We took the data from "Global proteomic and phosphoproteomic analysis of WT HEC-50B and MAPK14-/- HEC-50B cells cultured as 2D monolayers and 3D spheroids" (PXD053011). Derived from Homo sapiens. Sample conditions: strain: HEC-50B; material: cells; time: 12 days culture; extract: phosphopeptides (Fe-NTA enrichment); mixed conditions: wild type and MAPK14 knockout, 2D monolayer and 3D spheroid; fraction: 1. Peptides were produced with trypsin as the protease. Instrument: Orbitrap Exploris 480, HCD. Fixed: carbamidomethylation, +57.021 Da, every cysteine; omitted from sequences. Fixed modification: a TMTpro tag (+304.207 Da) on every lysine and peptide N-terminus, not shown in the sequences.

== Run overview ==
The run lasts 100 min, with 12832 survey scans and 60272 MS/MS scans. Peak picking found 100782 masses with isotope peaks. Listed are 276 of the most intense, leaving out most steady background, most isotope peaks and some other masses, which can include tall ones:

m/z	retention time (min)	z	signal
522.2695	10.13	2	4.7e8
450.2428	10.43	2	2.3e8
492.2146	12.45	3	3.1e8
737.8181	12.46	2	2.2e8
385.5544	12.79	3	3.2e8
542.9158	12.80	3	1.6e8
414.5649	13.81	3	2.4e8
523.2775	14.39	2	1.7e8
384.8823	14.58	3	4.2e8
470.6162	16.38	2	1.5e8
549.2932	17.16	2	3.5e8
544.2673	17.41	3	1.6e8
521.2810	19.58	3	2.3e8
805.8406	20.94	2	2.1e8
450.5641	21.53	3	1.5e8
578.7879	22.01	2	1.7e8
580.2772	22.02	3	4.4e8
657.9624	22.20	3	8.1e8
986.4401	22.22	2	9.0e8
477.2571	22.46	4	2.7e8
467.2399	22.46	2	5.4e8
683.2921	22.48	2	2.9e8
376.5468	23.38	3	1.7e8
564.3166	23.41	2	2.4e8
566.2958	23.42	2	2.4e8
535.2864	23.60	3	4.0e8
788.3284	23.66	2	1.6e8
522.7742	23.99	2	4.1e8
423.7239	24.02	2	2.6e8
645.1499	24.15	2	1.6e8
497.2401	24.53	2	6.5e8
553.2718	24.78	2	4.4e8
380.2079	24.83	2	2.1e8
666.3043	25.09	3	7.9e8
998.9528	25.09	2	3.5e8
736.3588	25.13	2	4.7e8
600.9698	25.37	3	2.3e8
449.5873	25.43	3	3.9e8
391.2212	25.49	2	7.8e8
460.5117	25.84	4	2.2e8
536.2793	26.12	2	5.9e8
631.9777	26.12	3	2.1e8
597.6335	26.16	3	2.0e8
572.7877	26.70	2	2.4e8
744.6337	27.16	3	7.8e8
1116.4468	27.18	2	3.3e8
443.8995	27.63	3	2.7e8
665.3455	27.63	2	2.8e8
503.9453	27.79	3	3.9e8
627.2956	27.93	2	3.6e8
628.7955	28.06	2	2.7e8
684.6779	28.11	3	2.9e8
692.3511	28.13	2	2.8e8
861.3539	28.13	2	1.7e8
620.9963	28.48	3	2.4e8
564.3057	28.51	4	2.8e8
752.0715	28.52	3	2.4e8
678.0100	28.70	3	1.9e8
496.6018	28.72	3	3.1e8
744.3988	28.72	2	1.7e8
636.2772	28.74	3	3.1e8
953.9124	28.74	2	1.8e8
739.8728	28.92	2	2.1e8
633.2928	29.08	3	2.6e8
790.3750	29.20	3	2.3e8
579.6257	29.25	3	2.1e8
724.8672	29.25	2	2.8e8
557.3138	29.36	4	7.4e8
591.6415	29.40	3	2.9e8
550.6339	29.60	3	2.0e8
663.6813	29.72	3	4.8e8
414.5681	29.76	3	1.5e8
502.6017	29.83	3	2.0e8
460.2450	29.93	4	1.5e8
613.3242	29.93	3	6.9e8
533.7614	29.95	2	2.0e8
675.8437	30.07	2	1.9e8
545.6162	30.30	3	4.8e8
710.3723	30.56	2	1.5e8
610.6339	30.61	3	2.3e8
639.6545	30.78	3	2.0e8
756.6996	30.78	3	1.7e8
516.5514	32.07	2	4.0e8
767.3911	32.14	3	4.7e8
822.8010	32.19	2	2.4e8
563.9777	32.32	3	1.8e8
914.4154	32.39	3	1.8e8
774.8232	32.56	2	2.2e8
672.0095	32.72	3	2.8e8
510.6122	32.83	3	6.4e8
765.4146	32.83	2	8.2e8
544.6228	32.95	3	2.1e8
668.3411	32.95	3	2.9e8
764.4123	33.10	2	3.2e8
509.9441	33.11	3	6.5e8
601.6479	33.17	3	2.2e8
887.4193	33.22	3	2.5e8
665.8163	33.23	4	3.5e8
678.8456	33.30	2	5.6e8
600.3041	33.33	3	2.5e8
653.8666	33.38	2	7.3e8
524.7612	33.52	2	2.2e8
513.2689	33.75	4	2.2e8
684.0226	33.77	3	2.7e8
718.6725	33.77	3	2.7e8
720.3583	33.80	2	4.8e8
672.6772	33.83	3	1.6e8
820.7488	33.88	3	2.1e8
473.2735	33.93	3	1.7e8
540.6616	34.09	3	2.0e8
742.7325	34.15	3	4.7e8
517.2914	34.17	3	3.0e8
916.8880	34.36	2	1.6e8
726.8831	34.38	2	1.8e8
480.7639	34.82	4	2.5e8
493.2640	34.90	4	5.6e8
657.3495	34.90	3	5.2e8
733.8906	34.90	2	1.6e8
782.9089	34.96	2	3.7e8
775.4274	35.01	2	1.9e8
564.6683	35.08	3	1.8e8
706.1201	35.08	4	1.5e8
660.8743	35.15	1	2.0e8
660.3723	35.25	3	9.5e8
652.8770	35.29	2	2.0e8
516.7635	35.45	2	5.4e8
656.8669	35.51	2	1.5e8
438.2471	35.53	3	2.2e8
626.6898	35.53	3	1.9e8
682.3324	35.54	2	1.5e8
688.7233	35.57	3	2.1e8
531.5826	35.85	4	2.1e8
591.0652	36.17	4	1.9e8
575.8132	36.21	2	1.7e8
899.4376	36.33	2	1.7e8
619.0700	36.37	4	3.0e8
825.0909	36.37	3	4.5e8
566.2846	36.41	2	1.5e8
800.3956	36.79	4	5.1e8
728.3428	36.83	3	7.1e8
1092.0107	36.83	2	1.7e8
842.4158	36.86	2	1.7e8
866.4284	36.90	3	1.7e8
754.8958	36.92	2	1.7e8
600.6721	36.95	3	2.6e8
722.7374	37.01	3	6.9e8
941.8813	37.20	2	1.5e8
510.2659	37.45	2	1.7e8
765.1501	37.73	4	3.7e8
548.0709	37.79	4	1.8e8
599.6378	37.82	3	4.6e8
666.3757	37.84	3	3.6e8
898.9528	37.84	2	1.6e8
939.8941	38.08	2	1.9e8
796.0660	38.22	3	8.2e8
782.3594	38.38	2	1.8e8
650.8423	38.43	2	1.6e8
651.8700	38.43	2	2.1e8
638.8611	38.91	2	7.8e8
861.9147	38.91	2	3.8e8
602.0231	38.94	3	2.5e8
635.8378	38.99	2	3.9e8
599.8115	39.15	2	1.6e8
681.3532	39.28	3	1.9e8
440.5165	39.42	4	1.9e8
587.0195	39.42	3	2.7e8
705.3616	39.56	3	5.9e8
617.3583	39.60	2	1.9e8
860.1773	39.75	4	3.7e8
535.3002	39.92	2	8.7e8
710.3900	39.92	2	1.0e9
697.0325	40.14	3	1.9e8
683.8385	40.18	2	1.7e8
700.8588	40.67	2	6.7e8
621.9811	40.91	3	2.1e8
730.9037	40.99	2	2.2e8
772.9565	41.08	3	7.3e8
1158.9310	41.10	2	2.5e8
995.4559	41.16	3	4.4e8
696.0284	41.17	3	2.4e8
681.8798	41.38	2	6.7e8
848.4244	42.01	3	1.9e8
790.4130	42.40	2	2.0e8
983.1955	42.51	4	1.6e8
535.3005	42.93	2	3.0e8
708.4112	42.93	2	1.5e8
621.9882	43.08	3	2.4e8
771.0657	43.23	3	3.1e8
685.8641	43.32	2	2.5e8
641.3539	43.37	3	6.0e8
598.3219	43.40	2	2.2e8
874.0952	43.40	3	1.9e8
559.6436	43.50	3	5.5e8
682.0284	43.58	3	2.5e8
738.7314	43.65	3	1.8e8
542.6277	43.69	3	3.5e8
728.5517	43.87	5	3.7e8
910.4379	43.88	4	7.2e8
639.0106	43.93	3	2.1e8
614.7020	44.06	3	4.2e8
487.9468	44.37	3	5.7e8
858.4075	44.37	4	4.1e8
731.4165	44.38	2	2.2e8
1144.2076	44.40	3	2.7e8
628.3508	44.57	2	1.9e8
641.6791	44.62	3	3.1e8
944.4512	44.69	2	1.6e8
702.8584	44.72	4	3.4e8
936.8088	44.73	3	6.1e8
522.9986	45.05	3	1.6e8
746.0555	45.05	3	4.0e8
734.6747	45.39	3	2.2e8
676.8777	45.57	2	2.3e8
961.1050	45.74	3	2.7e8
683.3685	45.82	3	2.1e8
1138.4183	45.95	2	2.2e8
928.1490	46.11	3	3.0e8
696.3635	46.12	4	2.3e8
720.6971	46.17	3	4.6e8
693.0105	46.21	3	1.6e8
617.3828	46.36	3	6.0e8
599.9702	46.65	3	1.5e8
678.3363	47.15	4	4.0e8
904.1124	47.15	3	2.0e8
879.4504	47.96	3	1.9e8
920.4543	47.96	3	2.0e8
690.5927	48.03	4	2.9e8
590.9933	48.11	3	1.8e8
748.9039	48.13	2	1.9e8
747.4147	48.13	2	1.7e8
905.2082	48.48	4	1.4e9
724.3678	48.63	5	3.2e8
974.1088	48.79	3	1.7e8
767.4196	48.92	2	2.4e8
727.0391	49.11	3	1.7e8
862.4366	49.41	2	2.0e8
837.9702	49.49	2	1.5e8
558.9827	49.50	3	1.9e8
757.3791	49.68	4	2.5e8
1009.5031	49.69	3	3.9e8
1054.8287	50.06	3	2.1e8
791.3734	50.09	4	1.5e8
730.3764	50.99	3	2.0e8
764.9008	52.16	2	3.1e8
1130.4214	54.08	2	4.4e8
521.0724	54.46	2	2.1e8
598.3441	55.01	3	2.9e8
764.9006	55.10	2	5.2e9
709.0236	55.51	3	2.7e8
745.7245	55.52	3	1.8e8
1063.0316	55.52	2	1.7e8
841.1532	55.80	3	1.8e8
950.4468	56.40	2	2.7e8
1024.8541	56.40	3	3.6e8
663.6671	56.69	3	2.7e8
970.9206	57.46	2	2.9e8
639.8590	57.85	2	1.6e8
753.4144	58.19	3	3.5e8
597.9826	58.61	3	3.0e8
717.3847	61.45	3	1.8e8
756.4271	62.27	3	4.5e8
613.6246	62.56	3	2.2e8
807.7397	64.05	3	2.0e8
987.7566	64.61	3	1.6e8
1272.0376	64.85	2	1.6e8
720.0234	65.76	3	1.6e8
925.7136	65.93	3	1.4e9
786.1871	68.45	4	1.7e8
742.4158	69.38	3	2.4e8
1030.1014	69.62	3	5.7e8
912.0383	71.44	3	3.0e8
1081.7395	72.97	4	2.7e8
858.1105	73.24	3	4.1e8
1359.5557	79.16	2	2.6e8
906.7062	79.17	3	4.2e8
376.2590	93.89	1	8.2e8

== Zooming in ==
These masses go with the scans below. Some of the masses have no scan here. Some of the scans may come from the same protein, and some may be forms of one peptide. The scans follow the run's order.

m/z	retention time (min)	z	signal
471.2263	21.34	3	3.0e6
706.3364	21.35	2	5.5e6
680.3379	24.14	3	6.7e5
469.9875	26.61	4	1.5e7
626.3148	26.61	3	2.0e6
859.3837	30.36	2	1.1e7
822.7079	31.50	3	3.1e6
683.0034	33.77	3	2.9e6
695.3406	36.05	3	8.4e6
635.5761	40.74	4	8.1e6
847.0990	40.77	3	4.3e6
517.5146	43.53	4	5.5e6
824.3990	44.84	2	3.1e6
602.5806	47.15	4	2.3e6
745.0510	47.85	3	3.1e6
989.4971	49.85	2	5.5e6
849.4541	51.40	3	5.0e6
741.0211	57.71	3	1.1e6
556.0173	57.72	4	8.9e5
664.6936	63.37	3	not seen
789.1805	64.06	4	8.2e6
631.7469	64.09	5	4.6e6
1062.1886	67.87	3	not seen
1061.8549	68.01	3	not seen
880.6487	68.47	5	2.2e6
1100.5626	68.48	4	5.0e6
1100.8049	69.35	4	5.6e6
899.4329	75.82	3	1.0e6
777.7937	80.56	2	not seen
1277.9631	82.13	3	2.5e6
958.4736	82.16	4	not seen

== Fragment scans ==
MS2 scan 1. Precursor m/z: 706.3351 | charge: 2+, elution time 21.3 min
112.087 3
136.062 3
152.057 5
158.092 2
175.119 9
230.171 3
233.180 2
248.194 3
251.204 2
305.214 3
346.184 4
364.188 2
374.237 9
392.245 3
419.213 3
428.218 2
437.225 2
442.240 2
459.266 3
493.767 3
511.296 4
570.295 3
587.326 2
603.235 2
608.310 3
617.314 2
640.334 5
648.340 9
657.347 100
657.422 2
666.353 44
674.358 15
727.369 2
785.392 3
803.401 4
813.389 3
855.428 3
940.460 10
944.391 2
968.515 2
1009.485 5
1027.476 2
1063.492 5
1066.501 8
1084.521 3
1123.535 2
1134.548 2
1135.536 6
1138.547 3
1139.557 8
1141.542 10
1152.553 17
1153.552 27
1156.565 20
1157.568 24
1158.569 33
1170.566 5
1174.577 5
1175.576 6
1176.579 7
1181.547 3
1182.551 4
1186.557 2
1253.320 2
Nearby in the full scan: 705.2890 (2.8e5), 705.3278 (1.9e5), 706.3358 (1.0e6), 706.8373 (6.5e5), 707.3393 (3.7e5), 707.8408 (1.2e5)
Peak assignments:
* 657.347 = parent-98^2
* 674.358 = y6
* 940.460 = y8
* 175.119 = y1
* 640.334 = b3-98
* 803.401 = y7
* 511.296 = b2-98
* 346.184 = y3
* 855.428 = b5-98
* 305.214 = cleaved tag
* 785.392 = y7-18
* 570.295 = y5-17
* 112.087 = R-17 immonium
* 459.266 = y4
* 428.218 = b5-98^2
* 442.240 = y4-17
* 587.326 = y5
* 364.188 = b4-98^2
* 158.092 = y1-17
* 968.515 = b6-98
* 727.369 = b4-98
Top candidate: S[+79.9663]HESQLGNR (0.99)
Source protein: Kinase suppressor of Ras 1 (KSR1, Q8IVT5)

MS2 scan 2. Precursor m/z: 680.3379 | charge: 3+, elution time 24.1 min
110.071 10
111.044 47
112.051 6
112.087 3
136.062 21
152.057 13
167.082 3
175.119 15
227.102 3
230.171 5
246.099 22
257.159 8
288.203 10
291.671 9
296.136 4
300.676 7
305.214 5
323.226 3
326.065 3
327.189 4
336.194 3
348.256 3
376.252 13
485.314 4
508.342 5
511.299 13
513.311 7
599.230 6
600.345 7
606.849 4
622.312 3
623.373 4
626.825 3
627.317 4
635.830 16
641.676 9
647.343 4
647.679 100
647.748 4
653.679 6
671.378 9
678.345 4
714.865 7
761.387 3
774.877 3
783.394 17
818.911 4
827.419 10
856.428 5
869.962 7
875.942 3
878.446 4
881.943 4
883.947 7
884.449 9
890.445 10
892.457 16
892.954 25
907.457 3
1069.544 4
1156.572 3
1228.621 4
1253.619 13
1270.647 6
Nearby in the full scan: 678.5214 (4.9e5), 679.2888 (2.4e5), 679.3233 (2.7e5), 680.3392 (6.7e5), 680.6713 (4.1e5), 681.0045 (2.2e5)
Peak assignments:
* 647.679 = parent-98^3
* 783.394 = y16-98^2
* 635.830 = y13-98^2
* 175.119 = y1
* 376.252 = b1
* 511.299 = y5-98
* 110.071 = H immonium
* 288.203 = y2
* 827.419 = b15-98^2
* 291.671 = b3-18^2
* 671.378 = b4
* 257.159 = b2^2
* 513.311 = b2
* 714.865 = y15-98^2
* 300.676 = b3^2
* 600.345 = b3
* 1270.647 = y13-98
* 305.214 = cleaved tag
* 327.189 = b4-18^2
* 296.136 = y5-18^2
* 485.314 = a2
* 348.256 = a1
* 336.194 = b4^2
* 112.087 = R-17 immonium
Top candidate: AHSAPSSGTSSRPGS[+79.9663]IR (0.75); or another sequence or form (0.25)
Source protein: Kinesin-like protein KIFC3 (KIFC3, Q9BVG8), if the peptide is right

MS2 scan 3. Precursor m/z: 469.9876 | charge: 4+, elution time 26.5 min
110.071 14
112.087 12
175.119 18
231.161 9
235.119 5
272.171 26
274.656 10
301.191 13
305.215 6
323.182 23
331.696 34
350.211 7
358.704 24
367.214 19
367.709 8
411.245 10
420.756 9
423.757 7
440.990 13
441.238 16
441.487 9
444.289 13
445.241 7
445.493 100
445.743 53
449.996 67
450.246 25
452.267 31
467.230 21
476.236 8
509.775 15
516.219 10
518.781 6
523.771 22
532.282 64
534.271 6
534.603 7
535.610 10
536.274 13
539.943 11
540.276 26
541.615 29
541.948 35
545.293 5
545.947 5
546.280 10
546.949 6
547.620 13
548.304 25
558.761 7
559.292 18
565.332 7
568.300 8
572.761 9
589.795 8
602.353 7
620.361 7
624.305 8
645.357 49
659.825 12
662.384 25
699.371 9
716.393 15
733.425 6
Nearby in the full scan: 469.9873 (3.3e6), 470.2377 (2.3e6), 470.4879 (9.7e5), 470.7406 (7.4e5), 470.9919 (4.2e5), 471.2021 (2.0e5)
Peak assignments:
* 445.493 = parent-98^4
* 532.282 = y9^2
* 445.743 = parent-98^4 M+1
* 645.357 = y5-17
* 331.696 = y5^2
* 452.267 = y8^2
* 272.171 = y2
* 548.304 = y4-17
* 662.384 = y5
* 358.704 = b4-98^2
* 323.182 = y5-17^2
* 523.771 = b7-98^2
* 467.230 = b6-98^2
* 367.214 = y6^2
* 559.292 = b8-98^2
* 175.119 = y1
* 716.393 = b4-98
* 110.071 = H immonium
* 301.191 = b3-98^2
* 659.825 = y12-98^2
* 112.087 = R-17 immonium
* 516.219 = b6^2
* 411.245 = y3-17
* 274.656 = y4-17^2
* 572.761 = b7^2
* 231.161 = b1^2
* 624.305 = y11-98^2
* 589.795 = y10^2
* 565.332 = y4
* 423.757 = y7^2
* 305.215 = cleaved tag
* 733.425 = y6
* 235.119 = int(PH)
Top candidate: RAS[+79.9663]DCGLAPHRPR (0.99)
Source protein: SH2 domain-containing protein 5 (SH2D5, Q6ZV89)

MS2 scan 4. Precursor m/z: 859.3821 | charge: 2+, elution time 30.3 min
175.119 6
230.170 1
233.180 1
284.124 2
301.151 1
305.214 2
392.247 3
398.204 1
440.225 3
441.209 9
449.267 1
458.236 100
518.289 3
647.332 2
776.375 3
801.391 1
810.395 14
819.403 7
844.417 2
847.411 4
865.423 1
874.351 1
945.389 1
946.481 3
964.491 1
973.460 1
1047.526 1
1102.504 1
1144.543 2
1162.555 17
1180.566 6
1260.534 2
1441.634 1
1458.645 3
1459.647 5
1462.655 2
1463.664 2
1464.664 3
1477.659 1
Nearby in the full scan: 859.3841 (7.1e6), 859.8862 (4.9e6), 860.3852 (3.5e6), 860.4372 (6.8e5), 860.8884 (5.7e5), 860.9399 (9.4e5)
Peak assignments:
* 458.236 = y4
* 1162.555 = b9-98
* 810.395 = parent-98^2
* 441.209 = y4-17
* 175.119 = y1
* 847.411 = b6-98
* 776.375 = b5-98
* 518.289 = b3-98
* 946.481 = b7-98
* 392.247 = b1
* 440.225 = y4-18
* 647.332 = b4-98
* 1260.534 = b9
* 844.417 = y8
* 284.124 = int(PGE)
* 305.214 = cleaved tag
* 449.267 = b2
* 1047.526 = b8-98
* 1102.504 = y10
* 874.351 = b5
* 973.460 = y9
* 945.389 = b6
Top candidate: SGS[+79.9663]EEAVTDPGER (0.99)
Source protein: Piezo-type mechanosensitive ion channel component 1 (PIEZO1, Q92508)

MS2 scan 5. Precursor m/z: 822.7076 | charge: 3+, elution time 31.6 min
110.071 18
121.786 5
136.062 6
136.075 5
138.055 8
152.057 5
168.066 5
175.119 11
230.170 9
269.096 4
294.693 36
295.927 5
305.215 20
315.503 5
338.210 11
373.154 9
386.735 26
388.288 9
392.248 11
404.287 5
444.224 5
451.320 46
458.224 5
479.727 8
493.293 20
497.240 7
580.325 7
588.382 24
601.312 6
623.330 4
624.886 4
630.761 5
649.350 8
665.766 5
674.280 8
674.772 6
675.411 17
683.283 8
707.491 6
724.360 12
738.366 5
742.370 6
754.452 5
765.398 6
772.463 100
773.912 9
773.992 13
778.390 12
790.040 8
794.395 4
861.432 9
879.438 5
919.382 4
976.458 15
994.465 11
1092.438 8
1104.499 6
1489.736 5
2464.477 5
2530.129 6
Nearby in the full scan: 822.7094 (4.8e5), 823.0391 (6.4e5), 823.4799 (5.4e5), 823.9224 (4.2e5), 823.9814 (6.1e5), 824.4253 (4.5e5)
Peak assignments:
* 772.463 = y4
* 451.320 = y1
* 294.693 = y2^2
* 386.735 = y4^2
* 588.382 = y2
* 305.215 = cleaved tag
* 493.293 = b2
* 110.071 = H immonium
* 675.411 = y3
* 778.390 = b5-98
* 338.210 = y3^2
* 392.248 = b1
* 994.465 = b7-98
* 649.350 = b4-98
* 790.040 = parent-98^3
* 1092.438 = b7
* 580.325 = b3
* 754.452 = y4-18
* 879.438 = b6-98
Top candidate: STSS[+79.9663]ETDCNDNVPSHK (0.85); or STSSET[+79.9663]DCNDNVPSHK (0.10)
Source protein: GRB2-associated-binding protein 1 (GAB1, Q13480)

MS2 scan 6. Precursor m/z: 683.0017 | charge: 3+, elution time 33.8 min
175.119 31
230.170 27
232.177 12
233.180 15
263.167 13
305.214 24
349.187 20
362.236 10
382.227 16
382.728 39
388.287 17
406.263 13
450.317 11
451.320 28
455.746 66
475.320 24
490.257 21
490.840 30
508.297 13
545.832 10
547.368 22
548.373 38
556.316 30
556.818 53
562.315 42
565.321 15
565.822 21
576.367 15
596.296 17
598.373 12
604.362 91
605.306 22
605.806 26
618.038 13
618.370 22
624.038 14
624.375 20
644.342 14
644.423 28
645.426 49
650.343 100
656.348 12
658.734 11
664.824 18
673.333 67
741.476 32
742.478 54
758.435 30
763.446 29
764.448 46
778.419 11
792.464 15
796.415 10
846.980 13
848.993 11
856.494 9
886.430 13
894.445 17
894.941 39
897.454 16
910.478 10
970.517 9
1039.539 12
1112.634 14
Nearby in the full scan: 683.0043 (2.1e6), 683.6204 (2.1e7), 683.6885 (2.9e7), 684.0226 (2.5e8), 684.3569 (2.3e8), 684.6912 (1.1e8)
Peak assignments:
* 650.343 = parent-98^3
* 604.362 = b3
* 673.333 = y14-98^2
* 455.746 = y9^2
* 175.119 = y1
* 758.435 = b5
* 305.214 = cleaved tag
* 475.320 = b2
* 490.257 = y10-98^2
* 596.296 = y12-98^2
* 576.367 = a3
* 508.297 = y4-17
* 263.167 = y4^2
* 1039.539 = b8-98
* 910.478 = y9
* 362.236 = b1
* 970.517 = b7
Top candidate: GLEPGPDS[+79.9663]PGGSSPPRR (0.99)
Source protein: Piezo-type mechanosensitive ion channel component 1 (PIEZO1, Q92508)

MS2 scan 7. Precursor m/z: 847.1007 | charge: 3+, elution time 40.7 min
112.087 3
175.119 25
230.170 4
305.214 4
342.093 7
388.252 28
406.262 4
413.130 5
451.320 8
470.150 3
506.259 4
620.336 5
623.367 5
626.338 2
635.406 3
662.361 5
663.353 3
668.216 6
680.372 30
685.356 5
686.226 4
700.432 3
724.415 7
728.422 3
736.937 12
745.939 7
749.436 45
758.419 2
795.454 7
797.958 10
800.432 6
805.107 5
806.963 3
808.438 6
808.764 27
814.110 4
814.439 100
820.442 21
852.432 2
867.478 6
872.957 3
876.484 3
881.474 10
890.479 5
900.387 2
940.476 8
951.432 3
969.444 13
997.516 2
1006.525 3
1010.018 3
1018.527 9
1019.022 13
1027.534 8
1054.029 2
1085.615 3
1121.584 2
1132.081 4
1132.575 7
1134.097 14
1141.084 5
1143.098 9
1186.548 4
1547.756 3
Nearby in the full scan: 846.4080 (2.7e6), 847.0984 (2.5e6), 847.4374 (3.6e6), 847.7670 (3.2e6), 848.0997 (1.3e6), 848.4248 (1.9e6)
Peak assignments:
* 814.439 = parent-98^3
* 680.372 = y6
* 175.119 = y1
* 1134.097 = b18-98^2
* 1019.022 = y18-17^2
* 969.444 = y8
* 736.937 = b11-98^2
* 881.474 = b13-98^2
* 1018.527 = b15-18^2
* 1027.534 = b15^2
* 662.361 = y6-18
* 685.356 = y18^3
* 506.259 = int(PPPVD)
* 305.214 = cleaved tag
* 112.087 = R-17 immonium
* 663.353 = y6-17
* 728.422 = b10^2
* 951.432 = y8-18
* 1547.756 = y14
* 852.432 = y15^2
Top candidate: T[+79.9663]PPRRPVPVADCEPPPVDR (0.90)
Source protein: GRB2-associated-binding protein 1 (GAB1, Q13480)

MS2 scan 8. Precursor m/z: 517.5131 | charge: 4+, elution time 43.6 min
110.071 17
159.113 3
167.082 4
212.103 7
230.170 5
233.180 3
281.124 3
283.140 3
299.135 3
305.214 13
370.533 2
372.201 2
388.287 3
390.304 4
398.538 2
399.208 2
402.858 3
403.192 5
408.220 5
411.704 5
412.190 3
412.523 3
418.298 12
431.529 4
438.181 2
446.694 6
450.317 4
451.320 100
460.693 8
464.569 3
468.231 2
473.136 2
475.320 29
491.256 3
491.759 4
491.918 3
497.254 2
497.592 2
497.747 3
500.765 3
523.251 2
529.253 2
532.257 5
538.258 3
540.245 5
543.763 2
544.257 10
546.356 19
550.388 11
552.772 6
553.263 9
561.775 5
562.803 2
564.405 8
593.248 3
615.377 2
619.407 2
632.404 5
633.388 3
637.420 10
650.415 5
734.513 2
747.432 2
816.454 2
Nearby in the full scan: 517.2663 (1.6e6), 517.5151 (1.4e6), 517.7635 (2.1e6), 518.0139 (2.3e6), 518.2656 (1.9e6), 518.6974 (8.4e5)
Peak assignments: none
Top candidate: unassigned

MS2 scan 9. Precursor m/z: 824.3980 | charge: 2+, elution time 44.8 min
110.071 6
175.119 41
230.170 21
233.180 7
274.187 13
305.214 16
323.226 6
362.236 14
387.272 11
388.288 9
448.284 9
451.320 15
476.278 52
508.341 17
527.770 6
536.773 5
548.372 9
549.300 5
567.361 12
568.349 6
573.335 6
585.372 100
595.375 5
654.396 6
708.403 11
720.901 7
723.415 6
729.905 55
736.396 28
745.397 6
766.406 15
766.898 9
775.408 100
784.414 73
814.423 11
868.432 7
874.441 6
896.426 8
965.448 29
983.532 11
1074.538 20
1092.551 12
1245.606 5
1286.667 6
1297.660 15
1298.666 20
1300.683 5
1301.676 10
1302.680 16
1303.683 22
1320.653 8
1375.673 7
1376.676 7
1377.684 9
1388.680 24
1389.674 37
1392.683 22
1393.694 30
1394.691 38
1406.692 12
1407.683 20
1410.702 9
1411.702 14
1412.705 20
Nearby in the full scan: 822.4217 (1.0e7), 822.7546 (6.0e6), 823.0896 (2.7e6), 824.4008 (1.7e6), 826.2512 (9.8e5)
Peak assignments:
* 775.408 = parent-98^2
* 585.372 = y5
* 476.278 = b2
* 175.119 = y1
* 965.448 = b6-98
* 736.396 = b4
* 1074.538 = y9-98
* 305.214 = cleaved tag
* 362.236 = b1
* 274.187 = y2
* 567.361 = y5-18
* 387.272 = y3
* 708.403 = a4
* 814.423 = y7-98
* 448.284 = a2
* 896.426 = b5
* 868.432 = a5
* 568.349 = y5-17
* 654.396 = y6-98
* 573.335 = b3
Top candidate: GNPYCS[+79.9663]PTLVR (0.99)
Source protein: SH2 domain-containing protein 5 (SH2D5, Q6ZV89)

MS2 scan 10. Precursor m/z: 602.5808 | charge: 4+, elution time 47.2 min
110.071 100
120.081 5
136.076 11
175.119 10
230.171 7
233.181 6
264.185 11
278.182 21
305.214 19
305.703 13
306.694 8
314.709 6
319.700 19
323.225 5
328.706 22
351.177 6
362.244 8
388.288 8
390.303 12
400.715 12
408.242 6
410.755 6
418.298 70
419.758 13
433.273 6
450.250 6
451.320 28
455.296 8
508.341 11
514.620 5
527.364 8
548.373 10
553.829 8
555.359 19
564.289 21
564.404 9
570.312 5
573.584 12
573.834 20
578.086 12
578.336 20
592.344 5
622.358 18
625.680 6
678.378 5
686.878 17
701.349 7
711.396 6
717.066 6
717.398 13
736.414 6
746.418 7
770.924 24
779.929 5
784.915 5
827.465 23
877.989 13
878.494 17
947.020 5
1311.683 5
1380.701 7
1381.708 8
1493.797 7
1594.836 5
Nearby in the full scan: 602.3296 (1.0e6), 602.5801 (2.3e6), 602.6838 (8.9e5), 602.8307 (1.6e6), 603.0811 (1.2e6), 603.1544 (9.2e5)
Peak assignments:
* 110.071 = H immonium
* 418.298 = b1
* 451.320 = y1
* 770.924 = y10-98^2
* 827.465 = y11-98^2
* 328.706 = b3^2
* 278.182 = b2^2
* 578.336 = parent-98^4 M+1
* 555.359 = b2
* 305.214 = cleaved tag
* 319.700 = b3-18^2
* 622.358 = y7^2
* 686.878 = y8^2
* 878.494 = y12-98^2 M+1
* 877.989 = y12-98^2
* 419.758 = b5-98^2
* 390.303 = a1
* 578.086 = parent-98^4
* 564.404 = y2
* 553.829 = y6^2
* 527.364 = a2
* 736.414 = y9^2
Top candidate: LHTLS[+79.9663]VEHQREELK (0.95)
Source protein: Transport and Golgi organization protein 1 homolog (MIA3, Q5JRA6)

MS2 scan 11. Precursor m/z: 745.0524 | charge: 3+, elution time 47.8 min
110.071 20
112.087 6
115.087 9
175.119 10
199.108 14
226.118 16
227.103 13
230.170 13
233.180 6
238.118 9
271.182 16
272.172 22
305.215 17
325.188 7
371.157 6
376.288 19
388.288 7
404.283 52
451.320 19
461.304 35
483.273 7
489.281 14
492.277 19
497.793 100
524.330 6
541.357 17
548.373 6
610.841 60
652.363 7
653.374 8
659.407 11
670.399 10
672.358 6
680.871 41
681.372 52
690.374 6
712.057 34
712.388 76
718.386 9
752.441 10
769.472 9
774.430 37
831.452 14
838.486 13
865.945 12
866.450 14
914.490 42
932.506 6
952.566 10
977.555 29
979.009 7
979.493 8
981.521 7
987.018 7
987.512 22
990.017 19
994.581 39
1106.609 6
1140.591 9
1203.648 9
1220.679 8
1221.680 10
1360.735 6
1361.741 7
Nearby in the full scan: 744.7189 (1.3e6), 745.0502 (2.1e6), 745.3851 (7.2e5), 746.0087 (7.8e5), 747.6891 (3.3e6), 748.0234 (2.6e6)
Peak assignments:
* 497.793 = y8^2
* 712.388 = parent-98^3 M+1
* 610.841 = y10^2
* 404.283 = b1
* 681.372 = y12-98^2 M+1
* 914.490 = b7-98
* 680.871 = y12-98^2
* 994.581 = y8
* 774.430 = b5
* 461.304 = b2
* 712.057 = parent-98^3
* 977.555 = y8-17
* 272.172 = y2
* 376.288 = a1
* 541.357 = y4
* 305.215 = cleaved tag
* 271.182 = y4^2
* 226.118 = int(PQ)
* 199.108 = int(PT)
* 489.281 = y8-17^2
* 866.450 = y16-98^2 M+1
* 831.452 = b6
* 227.103 = int(PE)
* 865.945 = y16-98^2
* 659.407 = b4
* 1221.680 = y10 M+1
* 670.399 = y5
* 752.441 = y6-17
* 175.119 = y1
* 1203.648 = y10-17
* 769.472 = y6
* 1140.591 = b9-98
* 1220.679 = y10
* 653.374 = y5-17
* 325.188 = int(PQV)
* 652.363 = y11-98^2
* 1361.741 = y12-98 M+1
* 371.157 = int(GPTD)
* 112.087 = R-17 immonium
* 524.330 = y4-17
* 1360.735 = y12-98
Top candidate: VGPTDGT[+79.9663]PEPQVELRPR via the M+1 peak (0.99)
Source protein: Piezo-type mechanosensitive ion channel component 1 (PIEZO1, Q92508)

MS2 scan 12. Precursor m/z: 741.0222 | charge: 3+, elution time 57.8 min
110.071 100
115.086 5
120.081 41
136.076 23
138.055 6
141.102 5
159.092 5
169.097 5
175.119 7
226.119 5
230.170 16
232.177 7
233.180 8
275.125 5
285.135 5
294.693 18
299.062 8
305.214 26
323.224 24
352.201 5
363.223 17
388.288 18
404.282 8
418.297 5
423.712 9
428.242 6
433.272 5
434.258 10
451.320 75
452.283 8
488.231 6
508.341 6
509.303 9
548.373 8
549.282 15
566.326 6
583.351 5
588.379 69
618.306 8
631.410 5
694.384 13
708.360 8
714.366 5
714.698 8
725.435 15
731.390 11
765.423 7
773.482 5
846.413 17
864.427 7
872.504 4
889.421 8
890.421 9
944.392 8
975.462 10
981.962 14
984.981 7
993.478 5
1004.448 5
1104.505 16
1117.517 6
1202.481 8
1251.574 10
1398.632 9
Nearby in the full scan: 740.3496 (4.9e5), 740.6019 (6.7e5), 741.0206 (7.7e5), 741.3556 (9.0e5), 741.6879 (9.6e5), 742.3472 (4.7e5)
Peak assignments:
* 110.071 = H immonium
* 451.320 = y1
* 588.379 = y2
* 120.081 = F immonium
* 305.214 = cleaved tag
* 294.693 = y2^2
* 846.413 = b5-98
* 363.223 = y3^2
* 1104.505 = b7-98
* 725.435 = y3
* 549.282 = b2
* 731.390 = b4-98
* 1251.574 = b8-98
* 434.258 = b1
* 975.462 = b6-98
* 1398.632 = b9-98
* 708.360 = parent-98^3
* 944.392 = b5
* 1202.481 = b7
* 618.306 = b3-98
* 428.242 = y4-17^2
* 285.135 = int(FH)
* 275.125 = int(HH)
* 872.504 = y4
Top candidate: EDS[+79.9663]LDEEFFHHK (0.99)
Source protein: Transport and Golgi organization protein 1 homolog (MIA3, Q5JRA6)

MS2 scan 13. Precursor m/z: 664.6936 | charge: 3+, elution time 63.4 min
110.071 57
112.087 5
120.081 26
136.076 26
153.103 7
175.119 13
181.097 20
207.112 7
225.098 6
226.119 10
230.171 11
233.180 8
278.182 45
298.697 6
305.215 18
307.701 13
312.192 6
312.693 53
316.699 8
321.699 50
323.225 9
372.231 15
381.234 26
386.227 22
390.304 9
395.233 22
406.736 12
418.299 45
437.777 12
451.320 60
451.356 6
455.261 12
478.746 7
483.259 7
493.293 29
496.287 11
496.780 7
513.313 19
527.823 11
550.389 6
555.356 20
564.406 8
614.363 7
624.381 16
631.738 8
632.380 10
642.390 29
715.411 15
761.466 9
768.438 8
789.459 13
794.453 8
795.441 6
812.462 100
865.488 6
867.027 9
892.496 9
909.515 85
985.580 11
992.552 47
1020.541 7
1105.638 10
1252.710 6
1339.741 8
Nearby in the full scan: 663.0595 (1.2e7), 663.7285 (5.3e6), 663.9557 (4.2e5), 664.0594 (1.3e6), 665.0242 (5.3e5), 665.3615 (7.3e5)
Peak assignments:
* 812.462 = y7
* 909.515 = y8
* 110.071 = H immonium
* 312.693 = b3-18^2
* 321.699 = b3^2
* 992.552 = y9-98
* 278.182 = b2^2
* 418.299 = b1
* 493.293 = b6-98^2
* 642.390 = b3
* 120.081 = F immonium
* 395.233 = b4^2
* 386.227 = b4-18^2
* 555.356 = b2
* 513.313 = y4
* 305.215 = cleaved tag
* 624.381 = b3-18
* 715.411 = y6
* 789.459 = b4
* 175.119 = y1
* 406.736 = y7^2
* 455.261 = y8^2
* 496.287 = y4-17
* 985.580 = b6-98
* 226.119 = int(PQ)
* 1105.638 = y10-98
* 390.304 = a1
* 892.496 = y8-17
* 761.466 = a4
* 794.453 = y7-18
* 1339.741 = y12-98
* 614.363 = y5
* 496.780 = y9-98^2
* 795.441 = y7-17
* 1252.710 = y11-98
* 225.098 = int(HS)
* 112.087 = R-17 immonium
Top candidate: LHSFIT[+79.9663]PPTTPQLR (0.99)
Source protein: Kinase suppressor of Ras 1 (KSR1, Q8IVT5)

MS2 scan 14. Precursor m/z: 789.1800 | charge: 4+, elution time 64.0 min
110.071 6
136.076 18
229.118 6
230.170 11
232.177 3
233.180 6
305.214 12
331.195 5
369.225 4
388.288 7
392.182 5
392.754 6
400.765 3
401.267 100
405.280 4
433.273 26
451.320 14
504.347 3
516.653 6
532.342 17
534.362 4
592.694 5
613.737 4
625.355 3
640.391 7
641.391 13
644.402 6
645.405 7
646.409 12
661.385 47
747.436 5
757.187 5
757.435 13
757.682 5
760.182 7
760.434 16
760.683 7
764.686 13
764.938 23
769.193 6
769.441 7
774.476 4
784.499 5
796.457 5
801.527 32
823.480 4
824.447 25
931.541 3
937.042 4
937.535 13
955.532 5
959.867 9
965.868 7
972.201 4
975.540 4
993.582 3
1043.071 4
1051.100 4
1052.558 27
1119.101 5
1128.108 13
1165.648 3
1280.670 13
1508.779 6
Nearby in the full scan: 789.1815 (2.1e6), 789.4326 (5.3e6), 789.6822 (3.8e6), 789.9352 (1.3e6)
Peak assignments:
* 401.267 = y4^2
* 661.385 = b3
* 801.527 = y4
* 1052.558 = b6
* 433.273 = b1
* 824.447 = b4
* 764.938 = parent-98^4 M+1
* 136.076 = Y immonium
* 532.342 = b2
* 451.320 = y1
* 1128.108 = b15-98^2
* 1280.670 = b8
* 764.686 = parent-98^4
* 937.535 = b5
* 305.214 = cleaved tag
* 1508.779 = b10
* 392.754 = y4-17^2
* 229.118 = int(VE)
* 784.499 = y4-17
* 392.182 = int(VEY)
* 796.457 = a4
* 774.476 = y9-98^2
* 1043.071 = b13^2
* 405.280 = a1
* 1165.648 = b7
* 504.347 = a2
* 625.355 = y11^3
Top candidate: QVEYLDLDLDSGKST[+79.9663]PPRK (0.75); or QVEYLDLDLDSGKS[+79.9663]TPPRK (0.15); or QVEYLDLDLDS[+79.9663]GKSTPPRK (0.05)
Source protein: GRB2-associated-binding protein 1 (GAB1, Q13480)

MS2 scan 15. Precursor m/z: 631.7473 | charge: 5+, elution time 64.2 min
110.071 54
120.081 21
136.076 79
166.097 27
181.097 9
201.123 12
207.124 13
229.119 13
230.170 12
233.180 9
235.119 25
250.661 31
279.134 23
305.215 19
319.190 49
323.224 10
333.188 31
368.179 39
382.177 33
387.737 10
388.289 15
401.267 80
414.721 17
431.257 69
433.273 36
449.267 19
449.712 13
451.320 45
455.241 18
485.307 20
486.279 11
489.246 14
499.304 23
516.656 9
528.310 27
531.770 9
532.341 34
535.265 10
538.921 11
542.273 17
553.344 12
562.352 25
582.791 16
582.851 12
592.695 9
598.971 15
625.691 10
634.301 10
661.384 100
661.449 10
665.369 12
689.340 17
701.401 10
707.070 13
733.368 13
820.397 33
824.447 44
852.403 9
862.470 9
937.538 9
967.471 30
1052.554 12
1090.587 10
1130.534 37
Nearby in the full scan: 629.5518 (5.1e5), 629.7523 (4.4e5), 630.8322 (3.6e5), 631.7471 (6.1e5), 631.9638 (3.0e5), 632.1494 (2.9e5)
Peak assignments:
* 661.384 = b3
* 401.267 = y4^2
* 136.076 = Y immonium
* 451.320 = y1
* 824.447 = b4
* 433.273 = b1
* 532.341 = b2
* 305.215 = cleaved tag
* 1052.554 = b6
* 937.538 = b5
Top candidate: QVEYLDLDLDS[+79.9663]GKSTPPRK via the M+1 peak (0.45); or QVEYLDLDLDSGKST[+79.9663]PPRK via the M+1 peak (0.35); or QVEYLDLDLDSGKS[+79.9663]TPPRK via the M+1 peak (0.10)
Source protein: GRB2-associated-binding protein 1 (GAB1, Q13480)

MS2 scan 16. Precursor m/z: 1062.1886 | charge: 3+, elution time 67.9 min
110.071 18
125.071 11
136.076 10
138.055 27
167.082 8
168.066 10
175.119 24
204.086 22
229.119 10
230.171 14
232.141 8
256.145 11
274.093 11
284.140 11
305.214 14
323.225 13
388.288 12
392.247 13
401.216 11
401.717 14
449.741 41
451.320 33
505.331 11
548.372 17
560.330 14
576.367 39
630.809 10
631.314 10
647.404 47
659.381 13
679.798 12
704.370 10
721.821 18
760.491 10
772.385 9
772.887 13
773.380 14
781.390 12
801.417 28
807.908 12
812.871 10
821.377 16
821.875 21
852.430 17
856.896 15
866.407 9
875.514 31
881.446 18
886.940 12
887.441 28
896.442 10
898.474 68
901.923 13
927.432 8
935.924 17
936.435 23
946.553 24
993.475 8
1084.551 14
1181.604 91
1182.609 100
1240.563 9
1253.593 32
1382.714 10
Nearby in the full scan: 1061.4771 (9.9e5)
Peak assignments:
* 1182.609 = y11 M+1
* 1181.604 = y11
* 898.474 = y9
* 449.741 = y9^2
* 1253.593 = y25^2
* 801.417 = y8
* 175.119 = y1
* 821.875 = b13-17^2
* 881.446 = y9-17
* 935.924 = b16-18^2
* 852.430 = b15-98^2
* 821.377 = b13-18^2
* 856.896 = b14-18^2
* 305.214 = cleaved tag
* 1084.551 = y10
* 401.717 = y8^2 M+1
* 659.381 = b3-18
* 781.390 = b13-98^2
* 679.798 = b10^2
* 284.140 = int(PW)
* 401.216 = y8^2
* 256.145 = int(PW-28)
* 631.314 = b10-98^2 M+1
* 704.370 = y7
* 630.809 = b10-98^2
* 232.141 = y2
Top candidate: RESGSGPS[+79.9663]TDTLSAASLPWPPGSSQLGR via the M+2 peak (0.30); or RESGS[+79.9663]GPSTDTLSAASLPWPPGSSQLGR via the M+2 peak (0.30); or RES[+79.9663]GSGPSTDTLSAASLPWPPGSSQLGR via the M+2 peak (0.15); or RESGSGPST[+79.9663]DTLSAASLPWPPGSSQLGR via the M+2 peak (0.10)
Source protein: Kinase suppressor of Ras 1 (KSR1, Q8IVT5)

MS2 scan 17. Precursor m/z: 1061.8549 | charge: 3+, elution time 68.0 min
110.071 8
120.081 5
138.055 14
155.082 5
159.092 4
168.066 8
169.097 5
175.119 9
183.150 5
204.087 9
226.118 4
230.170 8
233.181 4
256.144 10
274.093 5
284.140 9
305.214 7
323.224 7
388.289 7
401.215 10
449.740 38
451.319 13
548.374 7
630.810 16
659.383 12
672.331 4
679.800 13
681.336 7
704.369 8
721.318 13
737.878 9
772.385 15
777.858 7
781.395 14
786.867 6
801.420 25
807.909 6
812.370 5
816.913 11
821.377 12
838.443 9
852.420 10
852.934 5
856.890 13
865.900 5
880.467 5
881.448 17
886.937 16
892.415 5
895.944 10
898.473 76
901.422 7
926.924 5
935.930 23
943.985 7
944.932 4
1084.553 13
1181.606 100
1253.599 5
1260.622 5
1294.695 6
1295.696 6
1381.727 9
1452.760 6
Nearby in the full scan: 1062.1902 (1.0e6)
Peak assignments:
* 1181.606 = y11
* 898.473 = y9
* 449.740 = y9^2
* 801.420 = y8
* 935.930 = b16-18^2
* 881.448 = y9-17
* 630.810 = b10-98^2
* 781.395 = b13-98^2
* 1084.553 = y10
* 856.890 = b14-18^2
* 679.800 = b10^2
* 721.318 = b11-18^2
* 821.377 = b13-18^2
* 659.383 = b3-18
* 816.913 = b14-98^2
* 401.215 = y8^2
* 895.944 = b16-98^2
* 852.420 = b15-98^2
* 256.144 = int(PW-28)
* 737.878 = b12-98^2
* 175.119 = y1
* 1381.727 = y13
* 284.140 = int(PW)
* 704.369 = y7
* 681.336 = b11-98^2
* 777.858 = b12-18^2
* 305.214 = cleaved tag
* 901.422 = b15^2
* 786.867 = b12^2
* 1452.760 = y14
* 1295.696 = y12 M+1
* 1294.695 = y12
* 880.467 = y9-18
* 892.415 = b15-18^2
* 1253.599 = y25^2
* 865.900 = b14^2
* 155.082 = int(GP)
* 1260.622 = b10-98
* 944.932 = b16^2
* 159.092 = W immonium
Top candidate: RESGSGPS[+79.9663]TDTLSAASLPWPPGSSQLGR via the M+1 peak (0.55); or RESGSGPST[+79.9663]DTLSAASLPWPPGSSQLGR via the M+1 peak (0.20); or RESGS[+79.9663]GPSTDTLSAASLPWPPGSSQLGR via the M+1 peak (0.15); or RES[+79.9663]GSGPSTDTLSAASLPWPPGSSQLGR via the M+1 peak (0.10)
Source protein: Kinase suppressor of Ras 1 (KSR1, Q8IVT5)

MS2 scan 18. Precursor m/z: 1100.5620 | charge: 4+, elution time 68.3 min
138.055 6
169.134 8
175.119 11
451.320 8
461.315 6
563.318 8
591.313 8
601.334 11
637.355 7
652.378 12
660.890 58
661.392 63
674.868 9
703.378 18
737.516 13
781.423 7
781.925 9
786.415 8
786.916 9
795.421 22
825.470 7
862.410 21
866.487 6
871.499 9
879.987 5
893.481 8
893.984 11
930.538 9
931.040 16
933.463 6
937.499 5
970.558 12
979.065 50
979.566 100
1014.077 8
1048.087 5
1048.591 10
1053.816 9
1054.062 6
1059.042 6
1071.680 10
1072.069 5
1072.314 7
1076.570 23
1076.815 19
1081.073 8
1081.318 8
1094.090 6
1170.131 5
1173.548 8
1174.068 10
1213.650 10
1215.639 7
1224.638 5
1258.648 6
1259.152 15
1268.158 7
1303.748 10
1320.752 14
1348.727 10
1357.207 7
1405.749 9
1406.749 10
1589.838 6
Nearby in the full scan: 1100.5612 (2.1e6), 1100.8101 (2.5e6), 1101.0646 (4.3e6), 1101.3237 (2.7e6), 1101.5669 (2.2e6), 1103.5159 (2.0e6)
Peak assignments:
* 979.566 = y18^2 M+1
* 661.392 = y12^2 M+1
* 660.890 = y12^2
* 979.065 = y18^2
* 795.421 = b13^2
* 703.378 = b11^2
* 931.040 = y17^2 M+1
* 1259.152 = y24-98^2 M+1
* 970.558 = y18-17^2
* 652.378 = y12-17^2
* 893.984 = b15^2 M+1
* 601.334 = b9^2
* 175.119 = y1
* 1303.748 = y12-17
* 1406.749 = b11 M+1
* 1348.727 = b10
* 786.916 = b13-18^2 M+1
* 930.538 = y17^2
* 1405.749 = b11
* 674.868 = b10^2
* 871.499 = y8
* 786.415 = b13-18^2
* 893.481 = b15^2
* 825.470 = y15^2
* 637.355 = int(PPLTVE)
* 1258.648 = y24-98^2
* 461.315 = b1
* 1589.838 = b13
Top candidate: RGPLSQNGSFGPSPVSGGECS[+79.9663]PPLTVEPPVRPLSATLNR (0.85); or RGPLSQNGSFGPSPVS[+79.9663]GGECSPPLTVEPPVRPLSATLNR (0.05)
Source protein: Transport and Golgi organization protein 1 homolog (MIA3, Q5JRA6)

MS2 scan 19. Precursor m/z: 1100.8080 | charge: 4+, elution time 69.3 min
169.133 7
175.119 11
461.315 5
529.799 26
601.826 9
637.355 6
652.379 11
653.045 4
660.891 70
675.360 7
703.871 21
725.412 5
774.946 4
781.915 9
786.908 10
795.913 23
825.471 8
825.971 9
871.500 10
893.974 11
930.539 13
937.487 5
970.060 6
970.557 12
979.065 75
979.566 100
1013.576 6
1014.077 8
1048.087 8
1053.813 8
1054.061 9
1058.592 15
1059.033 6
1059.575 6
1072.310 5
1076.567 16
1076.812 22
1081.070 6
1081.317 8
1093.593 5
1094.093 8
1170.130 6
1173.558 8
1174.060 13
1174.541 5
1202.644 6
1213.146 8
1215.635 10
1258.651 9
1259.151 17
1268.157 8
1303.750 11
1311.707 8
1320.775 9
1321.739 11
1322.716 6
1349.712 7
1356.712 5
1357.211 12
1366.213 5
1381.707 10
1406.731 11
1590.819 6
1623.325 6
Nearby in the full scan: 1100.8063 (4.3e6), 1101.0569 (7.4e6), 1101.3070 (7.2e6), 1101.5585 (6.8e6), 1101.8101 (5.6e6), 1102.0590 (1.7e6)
Against scan 18, this peptide measures about 0.98 Da heavier. The peaks in common include that scan's b1, y1, y8, y12^2, y15^2, y17^2 and y18^2.
Peak assignments:
* 979.566 = y18^2 M+1
* 979.065 = y18^2
* 660.891 = y12^2
* 529.799 = b7^2
* 1259.151 = y24-17^2
* 1058.592 = b7
* 1174.060 = b21-98^2 M+1
* 930.539 = y17^2
* 970.557 = y18-17^2
* 1357.211 = y26-17^2
* 1303.750 = y12-17
* 175.119 = y1
* 652.379 = y12-17^2
* 871.500 = y8
* 786.908 = b13-98^2
* 1215.635 = y23-17^2
* 1320.775 = y12
* 825.971 = y15^2 M+1
* 1258.651 = y24-18^2
* 1014.077 = y19-17^2
* 1173.558 = b21-98^2
* 825.471 = y15^2
* 1094.093 = y20-17^2
* 637.355 = int(PPLTVE)
* 970.060 = y18-18^2
* 1013.576 = y19-18^2
* 1356.712 = y26-18^2
* 725.412 = y13^2
* 461.315 = b1
* 1093.593 = y20-18^2
* 774.946 = y14^2
* 653.045 = y18^3
Top candidate: RGPLSQN[+0.9840]GS[+79.9663]FGPSPVSGGECSPPLTVEPPVRPLSATLNR (0.80); or RGPLSQNGSFGPSPVSGGECS[+79.9663]PPLTVEPPVRPLSATLNR via the M+1 peak (0.05)
Source protein: Transport and Golgi organization protein 1 homolog (MIA3, Q5JRA6)

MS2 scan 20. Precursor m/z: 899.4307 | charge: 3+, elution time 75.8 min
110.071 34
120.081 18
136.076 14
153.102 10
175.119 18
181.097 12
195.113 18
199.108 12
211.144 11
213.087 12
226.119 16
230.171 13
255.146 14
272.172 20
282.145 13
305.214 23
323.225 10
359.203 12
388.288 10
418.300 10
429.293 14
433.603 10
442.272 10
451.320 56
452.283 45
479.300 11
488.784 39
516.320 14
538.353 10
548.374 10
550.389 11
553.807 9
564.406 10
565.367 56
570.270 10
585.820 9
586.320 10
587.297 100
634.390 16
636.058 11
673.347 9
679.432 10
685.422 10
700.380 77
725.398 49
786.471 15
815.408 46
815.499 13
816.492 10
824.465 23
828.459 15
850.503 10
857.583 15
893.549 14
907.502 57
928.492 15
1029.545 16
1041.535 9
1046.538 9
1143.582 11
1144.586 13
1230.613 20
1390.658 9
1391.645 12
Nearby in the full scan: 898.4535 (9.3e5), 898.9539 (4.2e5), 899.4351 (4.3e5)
Peak assignments:
* 587.297 = y5
* 700.380 = y6
* 907.502 = b5-98
* 565.367 = b2
* 725.398 = b3
* 815.408 = y7
* 452.283 = b1
* 305.214 = cleaved tag
* 824.465 = b4
* 272.172 = y2
* 1230.613 = y11
* 120.081 = F immonium
* 175.119 = y1
* 1029.545 = y9
* 928.492 = y8
* 255.146 = y2-17
* 1144.586 = y10 M+1
* 199.108 = int(PT)
* 181.097 = int(PT-18)
* 359.203 = y3
* 1143.582 = y10
* 211.144 = int(LP)
* 570.270 = y5-17
Top candidate: FICVT[+79.9663]PTTCSNTIDLPMSPR via the M+2 peak (0.95)
Source protein: Signal transducer and activator of transcription 3 (STAT3, P40763)

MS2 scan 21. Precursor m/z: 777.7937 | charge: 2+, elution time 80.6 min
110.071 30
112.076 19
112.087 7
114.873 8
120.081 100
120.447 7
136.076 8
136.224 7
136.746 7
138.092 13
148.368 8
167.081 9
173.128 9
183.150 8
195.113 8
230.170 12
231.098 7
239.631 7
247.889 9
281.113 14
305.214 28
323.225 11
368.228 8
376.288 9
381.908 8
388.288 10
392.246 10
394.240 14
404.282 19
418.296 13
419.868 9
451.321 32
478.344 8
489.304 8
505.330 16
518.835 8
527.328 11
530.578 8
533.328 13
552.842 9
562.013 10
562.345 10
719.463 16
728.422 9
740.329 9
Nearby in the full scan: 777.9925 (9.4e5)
Peak assignments: none
Top candidate: no peptide assigned

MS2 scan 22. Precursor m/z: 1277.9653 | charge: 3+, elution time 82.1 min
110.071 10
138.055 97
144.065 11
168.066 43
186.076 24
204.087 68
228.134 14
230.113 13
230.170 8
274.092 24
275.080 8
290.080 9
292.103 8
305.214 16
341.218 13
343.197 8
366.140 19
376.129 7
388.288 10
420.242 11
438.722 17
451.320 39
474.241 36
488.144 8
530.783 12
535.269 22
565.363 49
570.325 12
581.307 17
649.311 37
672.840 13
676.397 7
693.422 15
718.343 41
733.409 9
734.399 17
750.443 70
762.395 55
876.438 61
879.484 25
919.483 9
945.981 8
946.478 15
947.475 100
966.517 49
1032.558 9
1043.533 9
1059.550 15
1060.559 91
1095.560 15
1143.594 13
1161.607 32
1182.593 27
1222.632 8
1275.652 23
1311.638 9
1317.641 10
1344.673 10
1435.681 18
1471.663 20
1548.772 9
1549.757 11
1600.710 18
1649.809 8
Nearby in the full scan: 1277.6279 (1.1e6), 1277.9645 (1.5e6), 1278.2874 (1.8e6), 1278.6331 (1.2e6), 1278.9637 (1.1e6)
Peak assignments:
* 947.475 = b6
* 1060.559 = b7
* 750.443 = y4
* 876.438 = b5
* 762.395 = b4
* 966.517 = y6
* 565.363 = y2
* 451.320 = y1
* 649.311 = b3
* 1161.607 = b8
* 1182.593 = y8
* 879.484 = y5
* 1275.652 = b9
* 535.269 = b2
* 1471.663 = y10
* 1600.710 = y11
* 1435.681 = b10
* 734.399 = a4
* 305.214 = cleaved tag
* 1095.560 = y7
* 693.422 = y3
* 228.134 = int(NI)
* 1143.594 = b8-18
* 230.113 = int(TQ)
* 341.218 = int(LNL)
* 420.242 = b1
* 1311.638 = y9
* 919.483 = a6
* 1043.533 = b7-17
* 1548.772 = b11
* 1032.558 = a7
* 290.080 = int(EC)
* 275.080 = int(NC)
* 343.197 = int(ITQ)
* 1649.809 = b12
* 676.397 = y3-17
* 376.129 = int(TNC)
Top candidate: DDNINALTNCITQLNLLECESESEGQNK via the M+1 peak (0.98)
Source protein: Transport and Golgi organization protein 1 homolog (MIA3, Q5JRA6)

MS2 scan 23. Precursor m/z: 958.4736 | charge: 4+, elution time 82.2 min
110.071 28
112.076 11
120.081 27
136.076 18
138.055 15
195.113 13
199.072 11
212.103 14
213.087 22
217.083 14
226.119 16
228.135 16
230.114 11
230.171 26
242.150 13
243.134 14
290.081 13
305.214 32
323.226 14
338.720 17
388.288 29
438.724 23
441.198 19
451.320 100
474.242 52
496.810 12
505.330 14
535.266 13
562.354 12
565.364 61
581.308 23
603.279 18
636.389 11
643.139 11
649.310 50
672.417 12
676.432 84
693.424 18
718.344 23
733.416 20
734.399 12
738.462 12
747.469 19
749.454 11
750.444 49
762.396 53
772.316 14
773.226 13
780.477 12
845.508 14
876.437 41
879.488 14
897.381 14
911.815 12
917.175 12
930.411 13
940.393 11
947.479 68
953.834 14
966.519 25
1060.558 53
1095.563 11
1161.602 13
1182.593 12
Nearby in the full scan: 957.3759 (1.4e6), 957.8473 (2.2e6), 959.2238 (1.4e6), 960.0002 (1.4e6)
Peak assignments:
* 451.320 = y1
* 947.479 = b6
* 565.364 = y2
* 762.396 = b4
* 1060.558 = b7
* 649.310 = b3
* 750.444 = y4
* 876.437 = b5
* 305.214 = cleaved tag
* 966.519 = y6
* 733.416 = y4-17
* 693.424 = y3
* 228.135 = int(NI)
* 212.103 = int(TQ-18)
* 243.134 = int(LE)
* 879.488 = y5
* 217.083 = int(ES)
* 290.081 = int(EC)
* 242.150 = int(QL)
* 535.266 = b2
* 1161.602 = b8
* 734.399 = a4
* 1182.593 = y8
* 1095.563 = y7
* 199.072 = int(ES-18)
* 230.114 = int(TQ)
Top candidate: DDNINALTNCITQLNLLECESESEGQNK (0.99)
Source protein: Transport and Golgi organization protein 1 homolog (MIA3, Q5JRA6)

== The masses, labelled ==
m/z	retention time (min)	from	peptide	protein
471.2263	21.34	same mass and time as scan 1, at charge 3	S[+79.9663]HESQLGNR	KSR1
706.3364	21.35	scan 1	S[+79.9663]HESQLGNR	KSR1
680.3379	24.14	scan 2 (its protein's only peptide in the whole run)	AHSAPSSGTSSRPGS[+79.9663]IR (uncertain)	KIFC3, if the peptide is right (rests on one peptide)
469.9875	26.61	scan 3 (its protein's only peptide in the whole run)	RAS[+79.9663]DCGLAPHRPR	SH2D5 (rests on one peptide)
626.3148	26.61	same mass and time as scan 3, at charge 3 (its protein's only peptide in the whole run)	RAS[+79.9663]DCGLAPHRPR	SH2D5 (rests on one peptide)
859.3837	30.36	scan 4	SGS[+79.9663]EEAVTDPGER	PIEZO1
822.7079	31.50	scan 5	STSS[+79.9663]ETDCNDNVPSHK (site uncertain)	GAB1
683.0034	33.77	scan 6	GLEPGPDS[+79.9663]PGGSSPPRR	PIEZO1
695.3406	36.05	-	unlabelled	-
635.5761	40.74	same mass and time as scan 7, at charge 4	T[+79.9663]PPRRPVPVADCEPPPVDR	GAB1
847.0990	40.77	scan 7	T[+79.9663]PPRRPVPVADCEPPPVDR	GAB1
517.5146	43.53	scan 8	unlabelled	-
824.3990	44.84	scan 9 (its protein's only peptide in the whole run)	GNPYCS[+79.9663]PTLVR	SH2D5 (rests on one peptide)
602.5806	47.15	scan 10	LHTLS[+79.9663]VEHQREELK	MIA3
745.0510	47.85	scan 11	VGPTDGT[+79.9663]PEPQVELRPR via the M+1 peak	PIEZO1
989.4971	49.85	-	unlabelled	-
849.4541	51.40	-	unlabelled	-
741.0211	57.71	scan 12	EDS[+79.9663]LDEEFFHHK	MIA3
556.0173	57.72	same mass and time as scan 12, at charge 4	EDS[+79.9663]LDEEFFHHK	MIA3
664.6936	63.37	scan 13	LHSFIT[+79.9663]PPTTPQLR	KSR1
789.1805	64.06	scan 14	QVEYLDLDLDSGKST[+79.9663]PPRK (site uncertain)	GAB1
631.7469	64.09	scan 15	QVEYLDLDLDS[+79.9663]GKSTPPRK via the M+1 peak (site uncertain)	GAB1
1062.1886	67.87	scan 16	RESGSGPS[+79.9663]TDTLSAASLPWPPGSSQLGR via the M+2 peak (site uncertain)	KSR1
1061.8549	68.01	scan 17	RESGSGPS[+79.9663]TDTLSAASLPWPPGSSQLGR via the M+1 peak (site uncertain)	KSR1
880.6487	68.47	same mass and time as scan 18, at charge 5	RGPLSQNGSFGPSPVSGGECS[+79.9663]PPLTVEPPVRPLSATLNR (site uncertain)	MIA3
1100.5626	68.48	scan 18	RGPLSQNGSFGPSPVSGGECS[+79.9663]PPLTVEPPVRPLSATLNR (site uncertain)	MIA3
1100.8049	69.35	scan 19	RGPLSQN[+0.9840]GS[+79.9663]FGPSPVSGGECSPPLTVEPPVRPLSATLNR (modification uncertain)	MIA3
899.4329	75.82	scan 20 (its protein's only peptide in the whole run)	FICVT[+79.9663]PTTCSNTIDLPMSPR via the M+2 peak	STAT3 (rests on one peptide)
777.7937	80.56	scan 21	unlabelled	-
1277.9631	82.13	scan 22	DDNINALTNCITQLNLLECESESEGQNK via the M+1 peak	MIA3
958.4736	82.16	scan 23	DDNINALTNCITQLNLLECESESEGQNK	MIA3

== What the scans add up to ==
- Scans 1, 13, 16 and 17: 3 peptides of Kinase suppressor of Ras 1 (KSR1, Q8IVT5). These scans cover residues 190-217, 265-278 and 311-319 of its 923 residues.
- Scans 3 and 9: 2 peptides of SH2 domain-containing protein 5 (SH2D5, Q6ZV89). These scans cover residues 10-22 and 226-236 of its 423 residues.
- Scans 4, 6 and 11: 3 peptides of Piezo-type mechanosensitive ion channel component 1 (PIEZO1, Q92508). These scans cover residues 1384-1400, 1619-1631 and 1848-1864 of its 2521 residues.
- Scans 5, 7, 14 and 15: 3 peptides of GRB2-associated-binding protein 1 (GAB1, Q13480). These scans cover residues 206-221, 503-521 and 624-642 of its 694 residues.
- Scans 10, 12, 18, 19, 22 and 23: 4 peptides of Transport and Golgi organization protein 1 homolog (MIA3, Q5JRA6). These scans cover residues 606-619, 684-695, 1399-1426 and 1658-1696 of its 1907 residues.